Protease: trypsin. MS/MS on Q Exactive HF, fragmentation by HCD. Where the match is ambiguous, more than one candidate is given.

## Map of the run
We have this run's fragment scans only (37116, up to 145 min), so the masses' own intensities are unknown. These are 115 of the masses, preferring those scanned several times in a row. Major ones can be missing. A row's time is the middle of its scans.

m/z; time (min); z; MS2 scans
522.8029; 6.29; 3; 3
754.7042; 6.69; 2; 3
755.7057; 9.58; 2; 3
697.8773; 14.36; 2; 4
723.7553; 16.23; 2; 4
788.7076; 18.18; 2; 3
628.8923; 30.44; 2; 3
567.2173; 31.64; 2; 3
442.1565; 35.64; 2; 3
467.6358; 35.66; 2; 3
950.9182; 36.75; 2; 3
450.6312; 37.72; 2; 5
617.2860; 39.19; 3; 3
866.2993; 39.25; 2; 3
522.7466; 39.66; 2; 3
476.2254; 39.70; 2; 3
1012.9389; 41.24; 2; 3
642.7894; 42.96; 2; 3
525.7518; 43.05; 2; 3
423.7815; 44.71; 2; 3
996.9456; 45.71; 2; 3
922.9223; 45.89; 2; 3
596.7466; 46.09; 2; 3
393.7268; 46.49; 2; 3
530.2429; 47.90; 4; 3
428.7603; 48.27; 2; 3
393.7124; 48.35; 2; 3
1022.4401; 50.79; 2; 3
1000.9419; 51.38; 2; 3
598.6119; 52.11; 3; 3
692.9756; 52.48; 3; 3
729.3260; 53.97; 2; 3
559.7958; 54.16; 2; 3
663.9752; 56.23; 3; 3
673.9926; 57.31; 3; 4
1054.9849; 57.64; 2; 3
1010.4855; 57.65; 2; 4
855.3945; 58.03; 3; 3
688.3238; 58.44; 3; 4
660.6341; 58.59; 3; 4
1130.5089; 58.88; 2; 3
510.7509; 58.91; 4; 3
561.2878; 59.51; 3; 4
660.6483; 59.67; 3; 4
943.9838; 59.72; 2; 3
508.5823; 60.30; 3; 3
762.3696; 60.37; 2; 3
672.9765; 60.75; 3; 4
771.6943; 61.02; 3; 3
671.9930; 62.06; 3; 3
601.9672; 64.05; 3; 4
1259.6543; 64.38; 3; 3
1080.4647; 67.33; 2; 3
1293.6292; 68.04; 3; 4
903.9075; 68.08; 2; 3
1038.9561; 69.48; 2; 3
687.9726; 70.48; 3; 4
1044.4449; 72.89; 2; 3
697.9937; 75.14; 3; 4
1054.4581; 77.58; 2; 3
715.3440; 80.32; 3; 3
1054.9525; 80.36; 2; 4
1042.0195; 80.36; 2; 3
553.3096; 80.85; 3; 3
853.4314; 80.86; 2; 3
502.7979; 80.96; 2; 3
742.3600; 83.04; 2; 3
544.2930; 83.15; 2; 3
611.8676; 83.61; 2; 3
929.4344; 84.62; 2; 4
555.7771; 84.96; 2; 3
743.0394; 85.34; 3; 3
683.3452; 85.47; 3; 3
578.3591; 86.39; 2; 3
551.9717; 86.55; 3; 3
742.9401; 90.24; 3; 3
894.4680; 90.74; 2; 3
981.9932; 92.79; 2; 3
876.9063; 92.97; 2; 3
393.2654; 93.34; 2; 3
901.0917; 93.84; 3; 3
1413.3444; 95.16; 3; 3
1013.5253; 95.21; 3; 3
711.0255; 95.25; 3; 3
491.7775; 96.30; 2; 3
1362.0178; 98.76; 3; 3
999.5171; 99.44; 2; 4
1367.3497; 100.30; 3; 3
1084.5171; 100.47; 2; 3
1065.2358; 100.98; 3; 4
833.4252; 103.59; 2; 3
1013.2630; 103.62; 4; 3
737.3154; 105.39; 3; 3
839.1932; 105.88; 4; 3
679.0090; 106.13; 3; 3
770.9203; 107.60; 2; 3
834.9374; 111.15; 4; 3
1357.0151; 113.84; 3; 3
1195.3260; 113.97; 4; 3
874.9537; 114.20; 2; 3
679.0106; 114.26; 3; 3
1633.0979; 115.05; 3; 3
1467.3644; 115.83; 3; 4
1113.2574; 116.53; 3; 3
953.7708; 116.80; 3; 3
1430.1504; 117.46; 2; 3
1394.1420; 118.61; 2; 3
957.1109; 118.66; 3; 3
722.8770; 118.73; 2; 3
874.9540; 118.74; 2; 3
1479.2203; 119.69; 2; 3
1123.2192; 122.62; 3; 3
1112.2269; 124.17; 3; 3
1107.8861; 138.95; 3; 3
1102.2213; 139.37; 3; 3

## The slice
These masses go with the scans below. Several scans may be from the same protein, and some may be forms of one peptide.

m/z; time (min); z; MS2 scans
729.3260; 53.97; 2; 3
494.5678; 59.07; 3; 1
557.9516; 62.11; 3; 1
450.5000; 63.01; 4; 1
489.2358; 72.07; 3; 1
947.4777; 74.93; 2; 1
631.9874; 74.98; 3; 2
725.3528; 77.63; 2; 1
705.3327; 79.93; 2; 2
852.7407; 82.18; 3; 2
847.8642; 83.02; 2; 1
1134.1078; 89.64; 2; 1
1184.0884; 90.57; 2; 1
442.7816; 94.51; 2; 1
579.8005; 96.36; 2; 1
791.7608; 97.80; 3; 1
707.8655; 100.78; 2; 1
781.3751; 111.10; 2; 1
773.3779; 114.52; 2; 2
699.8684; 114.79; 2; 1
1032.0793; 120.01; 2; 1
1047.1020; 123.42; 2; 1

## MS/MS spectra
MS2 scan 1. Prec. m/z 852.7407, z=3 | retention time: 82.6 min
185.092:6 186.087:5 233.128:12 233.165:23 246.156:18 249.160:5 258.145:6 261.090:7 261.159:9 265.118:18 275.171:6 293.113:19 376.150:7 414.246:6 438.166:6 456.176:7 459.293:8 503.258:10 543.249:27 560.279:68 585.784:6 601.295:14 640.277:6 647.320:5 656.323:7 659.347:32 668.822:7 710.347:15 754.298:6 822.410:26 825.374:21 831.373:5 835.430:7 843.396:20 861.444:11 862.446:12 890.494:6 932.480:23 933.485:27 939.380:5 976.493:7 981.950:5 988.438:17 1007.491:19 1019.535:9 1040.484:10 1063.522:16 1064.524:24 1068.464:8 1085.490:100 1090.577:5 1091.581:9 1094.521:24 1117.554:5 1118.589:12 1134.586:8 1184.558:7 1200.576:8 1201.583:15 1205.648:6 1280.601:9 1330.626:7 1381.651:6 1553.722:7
Proposed peptide: FIM[Oxidation]DK[Carbamyl]HPEITTVPYDSYQNAK
P(correct): 0.35
Close rivals: none in contention
What each peak is:
233.17 a2
261.16 b2
376.15 int PYD
543.25 y9++
585.78 b9++
710.35 y6
825.37 y7
988.44 y8
1068.46 y9-NH3
1085.49 y9
1184.56 y10

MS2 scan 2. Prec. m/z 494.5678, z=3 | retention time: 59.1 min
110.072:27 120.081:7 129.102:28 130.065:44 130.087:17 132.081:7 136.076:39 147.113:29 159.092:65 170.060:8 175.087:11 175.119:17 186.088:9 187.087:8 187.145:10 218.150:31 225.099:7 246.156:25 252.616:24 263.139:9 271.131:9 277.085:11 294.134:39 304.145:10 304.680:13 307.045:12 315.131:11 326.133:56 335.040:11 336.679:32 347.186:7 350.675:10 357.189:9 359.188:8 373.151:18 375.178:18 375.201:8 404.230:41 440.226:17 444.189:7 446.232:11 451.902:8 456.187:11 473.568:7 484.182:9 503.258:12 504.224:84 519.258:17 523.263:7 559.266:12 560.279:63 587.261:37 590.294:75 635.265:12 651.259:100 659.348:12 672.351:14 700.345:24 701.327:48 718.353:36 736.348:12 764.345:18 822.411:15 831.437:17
Proposed peptide: RM[Oxidation]AEM[Oxidation]IQADWAK
P(correct): 0.99
Close rivals: none in contention
What each peak is:
129.10 y1-H2O
130.09 y1-NH3
147.11 y1
159.09 imm(W)
218.15 y2
252.62 b4++
277.09 int EM[Oxidation]
304.15 b2
315.13 int QAD
326.13 b5++
347.19 a3
350.68 y6-H2O++
373.15 int ADW
375.18 b3
404.23 y3
440.23 b4-CH4SO
444.19 int ADWA
504.22 b4
519.26 y4
587.26 b5-CH4SO
590.29 y5
651.26 b5
700.35 y6-H2O
701.33 y6-NH3
718.35 y6
736.35 a6
764.35 b6
831.44 y7

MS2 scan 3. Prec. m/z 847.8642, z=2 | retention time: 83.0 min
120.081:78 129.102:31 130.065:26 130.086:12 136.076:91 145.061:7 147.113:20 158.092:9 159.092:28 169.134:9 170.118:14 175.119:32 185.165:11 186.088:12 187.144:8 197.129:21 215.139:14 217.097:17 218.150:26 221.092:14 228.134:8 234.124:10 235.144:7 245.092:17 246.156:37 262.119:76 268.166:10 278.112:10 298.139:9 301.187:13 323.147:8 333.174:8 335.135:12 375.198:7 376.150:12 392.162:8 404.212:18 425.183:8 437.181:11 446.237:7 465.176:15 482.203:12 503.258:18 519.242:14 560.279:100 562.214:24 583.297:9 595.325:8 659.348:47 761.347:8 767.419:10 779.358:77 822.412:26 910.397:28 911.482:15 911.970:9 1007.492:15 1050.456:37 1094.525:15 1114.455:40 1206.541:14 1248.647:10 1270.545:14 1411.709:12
Proposed peptide: FNYGVGM[Oxidation]MPYDADAK
P(correct): 0.98
Close rivals: none in contention
What each peak is:
120.08 imm(F)
129.10 y1-H2O
130.09 y1-NH3
136.08 imm(Y)
147.11 y1
218.15 y2
221.09 int YG
234.12 a2
245.09 b2-NH3
262.12 b2
278.11 int NY
333.17 y3
335.14 int NYG
376.15 int PYD
392.16 int MPY
404.21 y4
425.18 b3
465.18 b4-NH3
482.20 b4
519.24 y5
562.21 int PYDAD
761.35 y7-H2O
779.36 y7
910.40 y8
1050.46 y10-CH4SO
1114.46 y10
1206.54 y12-CH4SO
1270.55 y12
Looks chimeric with: LTAYTATPEAIYGTSHVAISPSHR (3+), giving y1 175.12, b2 215.14, y5 583.30, y7 767.42, y12 1248.65, y13 1411.71

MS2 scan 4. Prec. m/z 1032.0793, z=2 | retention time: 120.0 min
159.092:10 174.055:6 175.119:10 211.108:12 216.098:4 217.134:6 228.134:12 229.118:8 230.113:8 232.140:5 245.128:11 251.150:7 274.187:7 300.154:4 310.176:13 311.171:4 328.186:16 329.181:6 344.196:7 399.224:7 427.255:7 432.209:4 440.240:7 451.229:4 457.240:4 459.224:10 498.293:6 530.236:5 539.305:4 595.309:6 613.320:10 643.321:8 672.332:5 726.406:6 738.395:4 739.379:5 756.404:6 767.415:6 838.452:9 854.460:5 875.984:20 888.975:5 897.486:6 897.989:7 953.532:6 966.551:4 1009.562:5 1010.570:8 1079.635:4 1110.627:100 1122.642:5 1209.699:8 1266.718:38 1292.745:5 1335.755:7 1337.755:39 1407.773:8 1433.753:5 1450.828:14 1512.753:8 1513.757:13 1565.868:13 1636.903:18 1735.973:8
Proposed peptide: K[Succinyl]VVADIAGVPAQINIAEVR
P(correct): 0.90
Close rivals: none in contention
What each peak is:
175.12 y1
228.13 int IN
229.12 int DI
274.19 y2
300.15 int ADI
310.18 b2-H2O
328.19 b2
399.22 int VADI
427.26 b3
457.24 y4-NH3
498.29 b4
595.31 b5-H2O
613.32 b5
726.41 b6
854.46 b8
953.53 b9
1110.63 y10
1209.70 y11
1266.72 y12
1337.76 y13
1450.83 y14
1565.87 y15
1636.90 y16
1735.97 y17

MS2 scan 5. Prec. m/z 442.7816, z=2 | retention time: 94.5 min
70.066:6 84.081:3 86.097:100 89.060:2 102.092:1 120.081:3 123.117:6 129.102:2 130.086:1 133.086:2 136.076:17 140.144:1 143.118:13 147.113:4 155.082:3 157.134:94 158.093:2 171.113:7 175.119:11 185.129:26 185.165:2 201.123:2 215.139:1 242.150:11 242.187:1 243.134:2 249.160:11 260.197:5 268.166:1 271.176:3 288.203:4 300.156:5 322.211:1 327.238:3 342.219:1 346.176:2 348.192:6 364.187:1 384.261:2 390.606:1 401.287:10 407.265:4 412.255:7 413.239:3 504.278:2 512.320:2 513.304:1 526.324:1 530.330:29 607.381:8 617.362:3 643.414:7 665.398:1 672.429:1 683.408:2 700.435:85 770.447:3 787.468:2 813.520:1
Proposed peptide: ALGIELLR
P(correct): 0.99
Close rivals: none in contention
What each peak is:
86.10 imm(L/I)
143.12 int LG-CO
157.13 a2
158.09 y1-NH3
171.11 int LG
175.12 y1
185.13 b2
215.14 int IE-CO
242.15 b3
243.13 int IE
271.18 y2-NH3
288.20 y2
300.16 int GIE
322.21 y5++
384.26 y3-NH3
401.29 y3
407.27 y7++
413.24 int LGIE
512.32 y4-H2O
513.30 y4-NH3
530.33 y4
643.41 y5
683.41 y6-NH3
700.44 y6
813.52 y7

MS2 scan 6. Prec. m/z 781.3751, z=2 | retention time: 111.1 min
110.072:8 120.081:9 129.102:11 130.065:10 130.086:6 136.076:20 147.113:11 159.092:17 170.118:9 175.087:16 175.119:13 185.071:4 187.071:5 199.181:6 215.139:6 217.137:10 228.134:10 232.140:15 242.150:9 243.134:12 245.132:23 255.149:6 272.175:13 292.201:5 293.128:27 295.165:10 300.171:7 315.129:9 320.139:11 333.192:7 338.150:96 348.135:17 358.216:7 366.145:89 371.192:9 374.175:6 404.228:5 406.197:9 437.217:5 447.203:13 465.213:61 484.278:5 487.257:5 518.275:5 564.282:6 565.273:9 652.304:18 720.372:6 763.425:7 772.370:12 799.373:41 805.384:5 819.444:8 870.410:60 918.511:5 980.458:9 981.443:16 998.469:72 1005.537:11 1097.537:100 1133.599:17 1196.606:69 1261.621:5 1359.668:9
Proposed peptide: W[Oxidation]YVVQAFSGFEGR
P(correct): 0.90
Close rivals: none in contention
What each peak is:
120.08 imm(F)
136.08 imm(Y)
159.09 imm(W)
175.09 a1
175.12 y1
187.07 int EG
228.13 int VQ
232.14 y2
338.15 a2
348.14 b2-H2O
366.15 b2
437.22 a3
447.20 b3-H2O
465.21 b3
564.28 b4
565.27 y5
652.30 y6
772.37 p-H2O++
799.37 y7
870.41 y8
980.46 b8-NH3
981.44 y9-NH3
998.47 y9
1097.54 y10
1196.61 y11
1359.67 y12

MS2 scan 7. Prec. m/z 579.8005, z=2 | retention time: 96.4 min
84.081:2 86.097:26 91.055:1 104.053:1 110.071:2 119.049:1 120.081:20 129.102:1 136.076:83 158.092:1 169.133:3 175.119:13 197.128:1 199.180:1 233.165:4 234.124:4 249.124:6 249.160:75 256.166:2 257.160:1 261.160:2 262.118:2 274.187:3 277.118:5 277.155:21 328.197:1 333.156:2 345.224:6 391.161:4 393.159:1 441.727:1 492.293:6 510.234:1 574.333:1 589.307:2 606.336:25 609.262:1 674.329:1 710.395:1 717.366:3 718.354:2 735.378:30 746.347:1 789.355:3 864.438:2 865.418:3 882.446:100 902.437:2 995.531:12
Proposed peptide: YLFENFAVR
P(correct): 0.99
Close rivals: none in contention
What each peak is:
86.10 imm(L/I)
120.08 imm(F)
136.08 imm(Y)
158.09 y1-NH3
175.12 y1
233.17 int LF-CO
234.12 int NF-CO
249.12 int FE-CO
249.16 a2
257.16 y2-NH3
261.16 int LF
262.12 int NF
274.19 y2
277.12 int FE
277.16 b2
328.20 y3-NH3
333.16 int NFA
345.22 y3
391.16 int FEN
441.73 y7++
492.29 y4
589.31 y5-NH3
606.34 y5
717.37 y6-H2O
718.35 y6-NH3
735.38 y6
864.44 y7-H2O
865.42 y7-NH3
882.45 y7
995.53 y8

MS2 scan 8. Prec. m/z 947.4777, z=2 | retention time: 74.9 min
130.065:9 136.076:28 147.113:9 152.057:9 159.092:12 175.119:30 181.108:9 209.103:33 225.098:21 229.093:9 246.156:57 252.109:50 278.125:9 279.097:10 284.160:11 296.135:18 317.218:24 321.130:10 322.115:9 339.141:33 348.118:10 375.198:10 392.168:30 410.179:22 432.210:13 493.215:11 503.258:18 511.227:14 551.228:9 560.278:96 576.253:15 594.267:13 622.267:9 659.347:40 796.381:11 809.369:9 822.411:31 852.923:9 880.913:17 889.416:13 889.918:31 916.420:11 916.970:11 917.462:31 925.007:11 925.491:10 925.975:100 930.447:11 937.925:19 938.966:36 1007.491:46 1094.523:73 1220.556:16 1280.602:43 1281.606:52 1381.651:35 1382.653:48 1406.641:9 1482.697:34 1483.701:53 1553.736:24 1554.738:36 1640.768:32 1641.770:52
Proposed peptide: NNAGGHANHSLFWK[Carbamyl]GLK
P(correct): 0.30
Close rivals: none in contention
What each peak is:
147.11 y1
159.09 imm(W)
229.09 b2
317.22 y3
339.14 b4-H2O
551.23 b6
622.27 b7
809.37 b15-NH3++
938.97 p-NH3++
1220.56 b12
1406.64 b13

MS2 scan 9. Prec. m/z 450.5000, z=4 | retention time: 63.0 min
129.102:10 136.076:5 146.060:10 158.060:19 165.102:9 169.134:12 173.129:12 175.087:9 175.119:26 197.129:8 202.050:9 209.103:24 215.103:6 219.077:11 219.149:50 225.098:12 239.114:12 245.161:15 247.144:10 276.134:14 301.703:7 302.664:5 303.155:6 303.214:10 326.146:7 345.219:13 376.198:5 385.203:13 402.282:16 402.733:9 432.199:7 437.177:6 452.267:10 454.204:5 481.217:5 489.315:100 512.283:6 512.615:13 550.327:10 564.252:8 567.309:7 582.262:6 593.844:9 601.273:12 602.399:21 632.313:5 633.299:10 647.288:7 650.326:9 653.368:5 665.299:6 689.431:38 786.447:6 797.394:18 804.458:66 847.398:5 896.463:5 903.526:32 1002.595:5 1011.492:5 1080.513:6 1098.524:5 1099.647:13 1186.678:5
Proposed peptide: unknown

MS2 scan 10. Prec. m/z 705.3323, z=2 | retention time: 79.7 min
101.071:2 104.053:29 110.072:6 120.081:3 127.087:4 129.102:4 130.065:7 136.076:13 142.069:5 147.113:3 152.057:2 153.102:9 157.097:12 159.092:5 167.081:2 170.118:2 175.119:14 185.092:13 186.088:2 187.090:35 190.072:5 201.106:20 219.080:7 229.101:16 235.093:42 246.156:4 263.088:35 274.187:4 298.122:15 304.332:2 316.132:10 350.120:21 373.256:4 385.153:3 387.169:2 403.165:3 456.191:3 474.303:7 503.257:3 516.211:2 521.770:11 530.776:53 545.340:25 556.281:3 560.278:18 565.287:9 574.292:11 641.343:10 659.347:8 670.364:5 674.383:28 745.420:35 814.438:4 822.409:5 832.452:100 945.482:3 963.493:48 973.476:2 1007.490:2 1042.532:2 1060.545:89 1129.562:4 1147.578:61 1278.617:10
Proposed peptide: MMSPMSAEATVVR
P(correct): 0.99
Close rivals: none in contention
What each peak is:
104.05 imm(M)
157.10 int SP-CO
167.08 int SP-H2O
175.12 y1
185.09 int SP
201.11 int PM-CO
219.08 int MS
229.10 int PM
235.09 a2
263.09 b2
274.19 y2
298.12 int MSP-H2O
316.13 int MSP
350.12 b3
373.26 y3
387.17 int PMSA
403.17 int SPMS
474.30 y4
516.21 int PMSAE
521.77 y10-H2O++
530.78 y10++
545.34 y5
565.29 y11-H2O++
574.29 y11++
674.38 y6
745.42 y7
814.44 y8-H2O
832.45 y8
945.48 y9-H2O
963.49 y9
1042.53 y10-H2O
1060.55 y10
1129.56 y11-H2O
1147.58 y11
1278.62 y12

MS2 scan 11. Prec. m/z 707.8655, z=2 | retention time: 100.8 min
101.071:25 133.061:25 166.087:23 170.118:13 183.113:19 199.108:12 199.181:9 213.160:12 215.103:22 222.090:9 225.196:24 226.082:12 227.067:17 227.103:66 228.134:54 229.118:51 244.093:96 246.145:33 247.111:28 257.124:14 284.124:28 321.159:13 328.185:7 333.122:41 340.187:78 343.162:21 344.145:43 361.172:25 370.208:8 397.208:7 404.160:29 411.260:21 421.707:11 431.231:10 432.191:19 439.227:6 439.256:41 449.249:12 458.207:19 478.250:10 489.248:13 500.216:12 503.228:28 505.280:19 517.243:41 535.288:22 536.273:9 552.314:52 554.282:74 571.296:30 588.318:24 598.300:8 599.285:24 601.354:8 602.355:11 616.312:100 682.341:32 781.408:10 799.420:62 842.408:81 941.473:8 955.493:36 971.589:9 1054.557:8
Proposed peptide: VM[Oxidation]GQALPELVDQV
P(correct): 0.99
Close rivals: none in contention
What each peak is:
101.07 imm(Q)
183.11 b2-CH4SO
228.13 y2-H2O
229.12 y2-NH3
246.15 y2
247.11 b2
257.12 int GQA
328.19 int LVD
333.12 int M[Oxidation]GQ
340.19 int LPE
343.16 y3-H2O
344.15 y3-NH3
361.17 y3
370.21 int GQAL
404.16 int M[Oxidation]GQA
432.19 b4
439.23 b5-CH4SO
439.26 int PELV
503.23 b5
552.31 b6-CH4SO
554.28 int PELVD
588.32 a6
598.30 b6-H2O
599.29 b6-NH3
616.31 b6
682.34 int PELVDQ
781.41 y7-H2O
799.42 y7
842.41 b8
955.49 b9
1054.56 b10

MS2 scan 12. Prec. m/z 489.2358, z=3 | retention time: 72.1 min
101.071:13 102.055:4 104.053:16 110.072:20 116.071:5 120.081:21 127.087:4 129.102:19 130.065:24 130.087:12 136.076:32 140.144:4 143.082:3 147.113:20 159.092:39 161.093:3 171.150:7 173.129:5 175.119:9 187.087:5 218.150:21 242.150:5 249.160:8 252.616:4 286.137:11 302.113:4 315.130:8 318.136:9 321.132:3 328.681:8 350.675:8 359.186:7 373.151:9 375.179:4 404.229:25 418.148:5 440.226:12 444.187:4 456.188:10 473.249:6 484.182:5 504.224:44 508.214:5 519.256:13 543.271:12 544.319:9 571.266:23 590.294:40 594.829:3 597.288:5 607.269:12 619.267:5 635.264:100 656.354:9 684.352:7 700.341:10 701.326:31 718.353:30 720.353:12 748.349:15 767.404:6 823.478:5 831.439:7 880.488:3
Against scan 2, the neutral mass is about 16.00 Da lighter. The peaks in common include that scan's b4++, y1, y2, y3, y4, y5, y6 and y7. Shifted by that mass, divided by the ion's charge: that scan's b5 to 635.26, b5++ to 318.14, b6 to 748.35.
Proposed peptide: RM[Oxidation]AEMIQADWAK
P(correct): 0.99
Close rivals: none in contention
What each peak is:
101.07 imm(Q)
102.06 imm(E)
104.05 imm(M)
129.10 y1-H2O
130.09 y1-NH3
147.11 y1
159.09 imm(W)
218.15 y2
242.15 int IQ
252.62 b4++
286.14 b2-H2O
302.11 int DW
315.13 int QAD
318.14 b5++
350.68 y6-H2O++
373.15 int ADW
375.18 b3
404.23 y3
440.23 b4-CH4SO
444.19 int ADWA
504.22 b4
519.26 y4
571.27 b5-CH4SO
590.29 y5
607.27 a5
635.26 b5
684.35 b6-CH4SO
700.34 y6-H2O
701.33 y6-NH3
718.35 y6
720.35 a6
748.35 b6
831.44 y7

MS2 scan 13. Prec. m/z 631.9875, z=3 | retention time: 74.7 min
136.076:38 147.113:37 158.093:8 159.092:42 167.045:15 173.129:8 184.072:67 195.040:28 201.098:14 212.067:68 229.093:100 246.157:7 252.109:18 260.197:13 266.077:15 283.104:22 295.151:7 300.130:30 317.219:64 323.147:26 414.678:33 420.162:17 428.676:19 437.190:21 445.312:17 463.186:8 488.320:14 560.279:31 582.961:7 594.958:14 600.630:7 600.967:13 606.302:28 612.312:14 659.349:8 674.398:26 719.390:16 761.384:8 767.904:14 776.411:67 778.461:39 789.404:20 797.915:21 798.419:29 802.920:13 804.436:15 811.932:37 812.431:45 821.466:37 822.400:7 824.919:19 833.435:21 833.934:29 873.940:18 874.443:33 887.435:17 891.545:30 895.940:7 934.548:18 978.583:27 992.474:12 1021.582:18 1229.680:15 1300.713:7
Proposed peptide: NNAGGHANHSLFWK[Carbamyl]GLK
P(correct): 0.85
Close rivals: none in contention
What each peak is:
147.11 y1
159.09 imm(W)
201.10 a2
212.07 b2-NH3
229.09 b2
252.11 int NH
260.20 y2
283.10 b3-NH3
300.13 b3
317.22 y3
323.15 int HAN
428.68 b9-NH3++
437.19 b9++
488.32 y4
674.40 y5
789.40 y14-NH3++
797.92 y14++
798.42 y14++ isotope
804.44 y6-NH3
821.47 y6
824.92 y15-NH3++
833.44 y15++
833.93 y15++ isotope
934.55 y7
1021.58 y8

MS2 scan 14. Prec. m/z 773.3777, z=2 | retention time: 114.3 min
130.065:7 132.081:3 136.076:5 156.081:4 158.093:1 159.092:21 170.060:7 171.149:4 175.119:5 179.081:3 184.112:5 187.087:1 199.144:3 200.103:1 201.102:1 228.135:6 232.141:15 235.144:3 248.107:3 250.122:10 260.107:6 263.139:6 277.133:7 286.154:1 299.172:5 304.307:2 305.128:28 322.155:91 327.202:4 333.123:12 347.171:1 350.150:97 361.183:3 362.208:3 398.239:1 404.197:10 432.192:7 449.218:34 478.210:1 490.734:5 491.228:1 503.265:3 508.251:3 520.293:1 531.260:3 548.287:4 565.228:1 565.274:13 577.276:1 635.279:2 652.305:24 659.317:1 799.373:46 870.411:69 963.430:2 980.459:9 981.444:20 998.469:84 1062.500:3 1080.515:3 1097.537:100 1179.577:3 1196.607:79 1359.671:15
Relative to scan 6, this peptide measures about 15.99 Da lighter. Recurring here: scan 6's y5, y6, y7, y8, y9, y10, y11 and y12. Shifted by that mass: scan 6's b2 to 350.15, b3 to 449.22, b4 to 548.29.
Proposed peptide: WYVVQAFSGFEGR
P(correct): 0.99
Close rivals: none in contention
What each peak is:
136.08 imm(Y)
158.09 y1-NH3
159.09 imm(W)
171.15 int VV-CO
175.12 y1
199.14 int VV
200.10 int QA
228.14 int VQ
232.14 y2
235.14 int YV-CO
263.14 int YV
299.17 int VQA
322.16 a2
327.20 int VVQ
347.17 int QAF
350.15 b2
361.18 y3
362.21 int YVV
398.24 int VVQA
449.22 b3
490.73 y9-H2O++
491.23 y4-NH3
508.25 y4
520.29 a4
548.29 b4
565.27 y5
635.28 y6-NH3
652.31 y6
659.32 b5-NH3
799.37 y7
870.41 y8
980.46 y9-H2O
981.44 y9-NH3
998.47 y9
1080.52 y10-NH3
1097.54 y10
1179.58 y11-NH3
1196.61 y11
1359.67 y12

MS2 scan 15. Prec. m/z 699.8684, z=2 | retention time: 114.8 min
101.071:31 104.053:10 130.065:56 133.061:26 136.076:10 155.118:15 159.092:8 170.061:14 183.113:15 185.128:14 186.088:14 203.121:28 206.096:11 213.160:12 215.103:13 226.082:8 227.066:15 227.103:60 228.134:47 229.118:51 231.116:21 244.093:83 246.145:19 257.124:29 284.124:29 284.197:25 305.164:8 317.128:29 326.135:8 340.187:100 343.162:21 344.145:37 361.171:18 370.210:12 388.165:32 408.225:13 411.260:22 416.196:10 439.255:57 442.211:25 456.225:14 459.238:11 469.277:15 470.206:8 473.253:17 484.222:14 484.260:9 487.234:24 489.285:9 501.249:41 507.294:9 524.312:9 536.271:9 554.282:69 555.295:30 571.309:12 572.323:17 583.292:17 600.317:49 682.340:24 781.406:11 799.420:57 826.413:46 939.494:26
Relative to scan 11, the neutral mass is about 15.99 Da lighter. Recurring here: scan 11's y2, y3 and y7. Shifted by that mass: that scan's b2 to 231.12, b4 to 416.20, b5 to 487.23, b6 to 600.32, b8 to 826.41.
Proposed peptide: VMGQALPELVDQV
P(correct): 0.99
Close rivals: none in contention
What each peak is:
101.07 imm(Q)
104.05 imm(M)
203.12 a2
228.13 y2-H2O
229.12 y2-NH3
231.12 b2
246.15 y2
257.12 int GQA
317.13 int MGQ
340.19 int LPE
343.16 y3-H2O
344.15 y3-NH3
361.17 y3
370.21 int GQAL
388.17 int MGQA
416.20 b4
439.26 int PELV
459.24 a5
470.21 b5-NH3
487.23 b5
554.28 int PELVD
572.32 a6
583.29 b6-NH3
600.32 b6
682.34 int PELVDQ
781.41 y7-H2O
799.42 y7
826.41 b8
939.49 b9

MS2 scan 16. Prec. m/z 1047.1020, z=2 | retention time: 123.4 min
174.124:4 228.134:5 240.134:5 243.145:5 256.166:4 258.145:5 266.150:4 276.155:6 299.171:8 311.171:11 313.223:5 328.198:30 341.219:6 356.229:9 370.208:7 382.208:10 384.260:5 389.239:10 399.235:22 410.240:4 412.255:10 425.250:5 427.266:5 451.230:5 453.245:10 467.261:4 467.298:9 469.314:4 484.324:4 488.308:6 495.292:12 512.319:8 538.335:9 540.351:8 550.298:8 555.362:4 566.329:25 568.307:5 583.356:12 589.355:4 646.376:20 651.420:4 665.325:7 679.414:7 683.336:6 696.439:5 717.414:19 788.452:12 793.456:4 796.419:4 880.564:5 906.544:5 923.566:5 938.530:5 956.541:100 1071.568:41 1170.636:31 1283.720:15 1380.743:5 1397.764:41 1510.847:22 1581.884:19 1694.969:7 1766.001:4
Proposed peptide: GVK[Carbamyl]ALAINLVDPAAAGTVIEK
P(correct): 0.90
Close rivals: none in contention
What each peak is:
228.13 int IN
240.13 int PAA
243.15 int K[Carbamyl]A
256.17 int ALA
258.15 y2-H2O
276.16 y2
299.17 int AIN
311.17 b3-NH3
328.20 b3
341.22 int INL
356.23 int K[Carbamyl]AL
382.21 b4-NH3
389.24 y3
399.24 b4
412.26 int LAIN
427.27 int K[Carbamyl]ALA
484.32 a5
488.31 y4
495.29 b5-NH3
512.32 b5
555.36 a6
566.33 b6-NH3
583.36 b6
589.36 y5
646.38 y6
679.41 b7-NH3
696.44 b7
717.41 y7
788.45 y8
793.46 b8-NH3
906.54 b9-NH3
923.57 b9
938.53 y10-H2O
956.54 y10
1071.57 y11
1170.64 y12
1283.72 y13
1380.74 y14-NH3
1397.76 y14
1510.85 y15
1581.88 y16
1694.97 y17
1766.00 y18

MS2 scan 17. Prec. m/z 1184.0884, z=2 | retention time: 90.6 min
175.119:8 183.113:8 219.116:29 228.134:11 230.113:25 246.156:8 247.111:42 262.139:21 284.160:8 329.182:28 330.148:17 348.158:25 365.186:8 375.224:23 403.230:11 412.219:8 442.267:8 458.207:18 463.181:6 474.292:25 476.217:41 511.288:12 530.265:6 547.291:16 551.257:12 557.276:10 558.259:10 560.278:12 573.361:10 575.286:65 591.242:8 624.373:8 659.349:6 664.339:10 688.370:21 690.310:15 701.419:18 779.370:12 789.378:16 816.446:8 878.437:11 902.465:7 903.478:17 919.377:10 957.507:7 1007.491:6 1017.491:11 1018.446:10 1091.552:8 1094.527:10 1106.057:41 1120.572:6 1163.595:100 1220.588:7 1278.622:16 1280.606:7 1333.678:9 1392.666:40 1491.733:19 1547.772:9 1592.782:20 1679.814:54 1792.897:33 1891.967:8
Proposed peptide: M[Oxidation]VTQVISTVNDPYSDQVVIDK
P(correct): 0.99
Close rivals: none in contention
What each peak is:
183.11 b2-CH4SO
219.12 a2
228.13 int QV
230.11 int TQ
247.11 b2
262.14 y2
284.16 b3-CH4SO
329.18 int VTQ
330.15 b3-H2O
348.16 b3
375.22 y3
412.22 b4-CH4SO
442.27 int TQVI
458.21 b4-H2O
463.18 int DPYS
474.29 y4
476.22 b4
511.29 b5-CH4SO
547.29 a5
557.28 b5-H2O
558.26 b5-NH3
573.36 y5
575.29 b5
591.24 int PYSDQ
624.37 b6-CH4SO
688.37 b6
690.31 int PYSDQV
701.42 y6
816.45 y7
903.48 y8
957.51 b9-H2O
1163.60 y10
1278.62 y11
1392.67 y12
1491.73 y13
1592.78 y14
1679.81 y15
1792.90 y16
1891.97 y17

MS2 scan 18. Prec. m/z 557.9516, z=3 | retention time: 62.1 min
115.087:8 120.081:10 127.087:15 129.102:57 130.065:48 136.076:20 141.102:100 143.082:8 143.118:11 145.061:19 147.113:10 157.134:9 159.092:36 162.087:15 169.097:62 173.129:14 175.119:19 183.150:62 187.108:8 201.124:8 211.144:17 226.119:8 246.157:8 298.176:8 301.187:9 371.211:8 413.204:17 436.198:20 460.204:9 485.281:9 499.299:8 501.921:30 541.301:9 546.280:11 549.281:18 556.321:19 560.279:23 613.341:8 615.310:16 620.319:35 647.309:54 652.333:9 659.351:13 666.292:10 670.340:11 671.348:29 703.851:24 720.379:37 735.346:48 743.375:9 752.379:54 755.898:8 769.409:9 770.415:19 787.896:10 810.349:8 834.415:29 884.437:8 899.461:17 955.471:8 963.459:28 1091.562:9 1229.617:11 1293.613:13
Proposed peptide: PAPISDKEVDAIM[Oxidation]NR
P(correct): 0.99
Close rivals: none in contention
What each peak is:
141.10 a2
169.10 b2
173.13 int IS-CO
175.12 y1
183.15 int PI-CO
201.12 int IS
211.14 int PI
298.18 int PIS
413.20 int PISD
436.20 y3
460.20 int SDKE
485.28 y4-CH4SO
501.92 y13+++
541.30 int PISDK
546.28 y9++
549.28 y4
556.32 y5-CH4SO
615.31 y11-CH4SO++
620.32 y5
647.31 y11++
670.34 int PISDKE
671.35 y6-CH4SO
703.85 y12++
720.38 y13-CH4SO++
735.35 y6
743.38 y13-H2O++
752.38 y13++
755.90 y14-CH4SO++
770.42 y7-CH4SO
787.90 y14++
834.42 y7
899.46 y8-CH4SO
963.46 y8
1091.56 y9
1229.62 y11-CH4SO
1293.61 y11

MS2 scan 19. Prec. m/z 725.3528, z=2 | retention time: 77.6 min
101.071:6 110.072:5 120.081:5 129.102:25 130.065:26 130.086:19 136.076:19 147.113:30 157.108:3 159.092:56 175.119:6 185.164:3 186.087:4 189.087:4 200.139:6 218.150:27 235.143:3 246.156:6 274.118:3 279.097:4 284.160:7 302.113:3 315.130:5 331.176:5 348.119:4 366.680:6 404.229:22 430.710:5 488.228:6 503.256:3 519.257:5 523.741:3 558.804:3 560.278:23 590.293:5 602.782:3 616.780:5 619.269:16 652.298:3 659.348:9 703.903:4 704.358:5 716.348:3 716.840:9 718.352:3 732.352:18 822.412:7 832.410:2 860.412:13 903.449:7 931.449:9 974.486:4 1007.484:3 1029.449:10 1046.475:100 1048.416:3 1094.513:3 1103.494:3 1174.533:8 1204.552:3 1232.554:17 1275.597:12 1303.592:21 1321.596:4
Compared with scan 12, this peptide measures about 15.99 Da lighter. Recurring here: that scan's y1, y2, y3, y4, y5 and y6. Shifted by that mass: that scan's b4 to 488.23, b5 to 619.27, b6 to 732.35.
Proposed peptide: RMAEMIQADWAK
P(correct): 0.99
Close rivals: none in contention
What each peak is:
101.07 imm(Q)
129.10 y1-H2O
130.09 y1-NH3
147.11 y1
159.09 imm(W)
200.14 y2-H2O
218.15 y2
274.12 int DW-CO
302.11 int DW
315.13 int QAD
366.68 b6++
404.23 y3
430.71 b7++
488.23 b4
519.26 y4
523.74 b9++
590.29 y5
616.78 b10++
619.27 b5
652.30 b11++
704.36 a6
716.35 p-H2O++
716.84 p-NH3++
718.35 y6
732.35 b6
860.41 b7
903.45 a8
931.45 b8
1029.45 b9-NH3
1046.48 b9
1204.55 a10
1232.55 b10
1275.60 y11-H2O
1303.59 b11

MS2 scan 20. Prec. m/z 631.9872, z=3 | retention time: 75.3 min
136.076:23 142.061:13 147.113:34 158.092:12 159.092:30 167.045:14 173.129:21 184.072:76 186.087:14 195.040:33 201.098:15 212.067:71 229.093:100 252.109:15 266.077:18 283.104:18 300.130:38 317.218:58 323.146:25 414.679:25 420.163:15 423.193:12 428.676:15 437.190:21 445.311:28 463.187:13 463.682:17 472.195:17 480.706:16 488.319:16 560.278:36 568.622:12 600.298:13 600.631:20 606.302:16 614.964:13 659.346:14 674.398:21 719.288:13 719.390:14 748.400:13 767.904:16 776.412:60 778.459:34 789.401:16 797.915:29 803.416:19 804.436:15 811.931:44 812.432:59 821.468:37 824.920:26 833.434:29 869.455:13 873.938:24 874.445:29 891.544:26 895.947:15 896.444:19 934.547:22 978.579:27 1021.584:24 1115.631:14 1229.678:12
The same precursor as scan 13. Recurring here: that scan's y3, y4, y5, y6, y7, y8, y14++ and y15++.
Proposed peptide: NNAGGHANHSLFWK[Carbamyl]GLK
P(correct): 0.90
Close rivals: none in contention
What each peak is:
147.11 y1
158.09 int NA-CO
159.09 imm(W)
186.09 int NA
201.10 a2
212.07 b2-NH3
229.09 b2
252.11 int NH
283.10 b3-NH3
300.13 b3
317.22 y3
323.15 int HAN
428.68 b9-NH3++
437.19 b9++
472.20 b10-NH3++
480.71 b10++
488.32 y4
674.40 y5
719.29 b8-NH3
789.40 y14-NH3++
797.92 y14++
804.44 y6-NH3
821.47 y6
824.92 y15-NH3++
833.43 y15++
934.55 y7
1021.58 y8

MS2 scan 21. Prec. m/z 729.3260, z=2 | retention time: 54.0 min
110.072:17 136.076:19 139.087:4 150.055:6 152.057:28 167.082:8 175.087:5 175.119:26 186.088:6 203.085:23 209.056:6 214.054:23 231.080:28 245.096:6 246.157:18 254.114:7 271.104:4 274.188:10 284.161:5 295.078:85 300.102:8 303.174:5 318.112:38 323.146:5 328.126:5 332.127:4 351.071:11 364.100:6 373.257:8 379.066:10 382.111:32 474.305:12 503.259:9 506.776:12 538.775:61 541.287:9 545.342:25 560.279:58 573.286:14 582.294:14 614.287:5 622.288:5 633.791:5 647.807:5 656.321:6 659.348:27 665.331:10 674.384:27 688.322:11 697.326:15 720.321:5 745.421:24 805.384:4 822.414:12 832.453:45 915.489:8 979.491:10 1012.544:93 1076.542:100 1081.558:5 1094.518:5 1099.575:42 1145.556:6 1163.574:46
Against scan 10, the neutral mass is about 47.99 Da heavier. The peaks in common include that scan's y1, y2, y3, y4, y5, y6, y7 and y8.
Proposed peptide: MM[Dioxidation]SPM[Oxidation]SAEATVVR
P(correct): 0.60
Close rivals: M[Dioxidation]MSPM[Oxidation]SAEATVVR, probability 0.30
Too few site-determining ions to place the modification firmly.
What each peak is (first sequence):
175.12 y1
245.10 int PM[Oxidation]
274.19 y2
295.08 b2
332.13 int SPM[Oxidation]
364.10 b3-H2O
373.26 y3
382.11 b3
474.31 y4
506.78 y10-CH4SO++
538.78 y10++
545.34 y5
573.29 y11-H2O++
582.29 y11++
674.38 y6
697.33 p-CH4SO++
720.32 p-H2O++
745.42 y7
832.45 y8
915.49 y9-CH4SO
979.49 y9
1012.54 y10-CH4SO
1076.54 y10
1099.58 y11-CH4SO
1145.56 y11-H2O
1163.57 y11

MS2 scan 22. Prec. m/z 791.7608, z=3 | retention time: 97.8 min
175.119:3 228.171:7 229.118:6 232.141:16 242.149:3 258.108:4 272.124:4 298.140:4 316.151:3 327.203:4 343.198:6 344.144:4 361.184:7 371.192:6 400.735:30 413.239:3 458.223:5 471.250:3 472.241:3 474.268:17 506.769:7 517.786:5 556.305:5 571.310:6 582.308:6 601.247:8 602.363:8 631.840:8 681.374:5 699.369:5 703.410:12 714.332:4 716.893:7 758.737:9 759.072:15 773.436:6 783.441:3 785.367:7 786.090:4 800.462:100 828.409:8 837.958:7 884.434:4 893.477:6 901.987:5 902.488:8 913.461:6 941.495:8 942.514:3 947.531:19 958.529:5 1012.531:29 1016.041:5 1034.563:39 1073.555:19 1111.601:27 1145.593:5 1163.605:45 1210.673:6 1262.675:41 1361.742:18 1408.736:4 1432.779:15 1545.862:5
Proposed peptide: no reliable match

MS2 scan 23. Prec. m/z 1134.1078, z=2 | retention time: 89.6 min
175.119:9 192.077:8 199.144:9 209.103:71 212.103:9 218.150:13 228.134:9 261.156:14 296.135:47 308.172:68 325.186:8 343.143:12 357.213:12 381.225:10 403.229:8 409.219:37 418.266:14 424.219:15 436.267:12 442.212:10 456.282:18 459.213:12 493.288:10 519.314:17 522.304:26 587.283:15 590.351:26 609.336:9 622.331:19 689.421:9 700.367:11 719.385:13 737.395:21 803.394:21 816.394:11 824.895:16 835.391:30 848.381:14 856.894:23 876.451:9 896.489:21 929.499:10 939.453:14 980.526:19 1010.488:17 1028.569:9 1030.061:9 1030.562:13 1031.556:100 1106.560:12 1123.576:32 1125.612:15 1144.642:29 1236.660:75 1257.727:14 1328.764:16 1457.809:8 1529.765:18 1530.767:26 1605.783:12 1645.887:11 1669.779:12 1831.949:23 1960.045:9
Proposed peptide: AHVKGESAEALLPNM[Oxidation]IATSLAK
P(correct): 0.90
Close rivals: none in contention
What each peak is:
209.10 b2
218.15 y2
308.17 b3
325.19 int LPN
418.27 y4
436.27 b4
493.29 b5
519.31 y5
590.35 y6
622.33 b6
700.37 b14-H2O++
980.53 y19++
1030.06 y20++
1030.56 y20++ isotope
1645.89 y16
1831.95 y18
1960.05 y19

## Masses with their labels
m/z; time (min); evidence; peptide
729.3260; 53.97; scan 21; MM[Dioxidation]SPM[Oxidation]SAEATVVR (site uncertain)
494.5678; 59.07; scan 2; RM[Oxidation]AEM[Oxidation]IQADWAK
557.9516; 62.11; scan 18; PAPISDKEVDAIM[Oxidation]NR
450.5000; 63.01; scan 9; unlabelled
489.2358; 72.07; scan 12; RM[Oxidation]AEMIQADWAK
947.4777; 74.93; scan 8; NNAGGHANHSLFWK[Carbamyl]GLK (only a guess)
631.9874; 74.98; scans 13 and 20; NNAGGHANHSLFWK[Carbamyl]GLK
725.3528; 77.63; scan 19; RMAEMIQADWAK
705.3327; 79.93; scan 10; MMSPMSAEATVVR
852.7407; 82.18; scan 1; FIM[Oxidation]DK[Carbamyl]HPEITTVPYDSYQNAK (only a guess)
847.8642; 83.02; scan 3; FNYGVGM[Oxidation]MPYDADAK
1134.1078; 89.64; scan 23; AHVKGESAEALLPNM[Oxidation]IATSLAK
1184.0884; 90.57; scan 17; M[Oxidation]VTQVISTVNDPYSDQVVIDK
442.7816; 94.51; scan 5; ALGIELLR
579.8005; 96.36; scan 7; YLFENFAVR
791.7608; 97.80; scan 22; unlabelled
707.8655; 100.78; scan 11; VM[Oxidation]GQALPELVDQV
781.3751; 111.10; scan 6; W[Oxidation]YVVQAFSGFEGR
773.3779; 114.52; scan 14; WYVVQAFSGFEGR
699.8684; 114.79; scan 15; VMGQALPELVDQV
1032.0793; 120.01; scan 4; K[Succinyl]VVADIAGVPAQINIAEVR
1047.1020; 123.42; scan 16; GVK[Carbamyl]ALAINLVDPAAAGTVIEK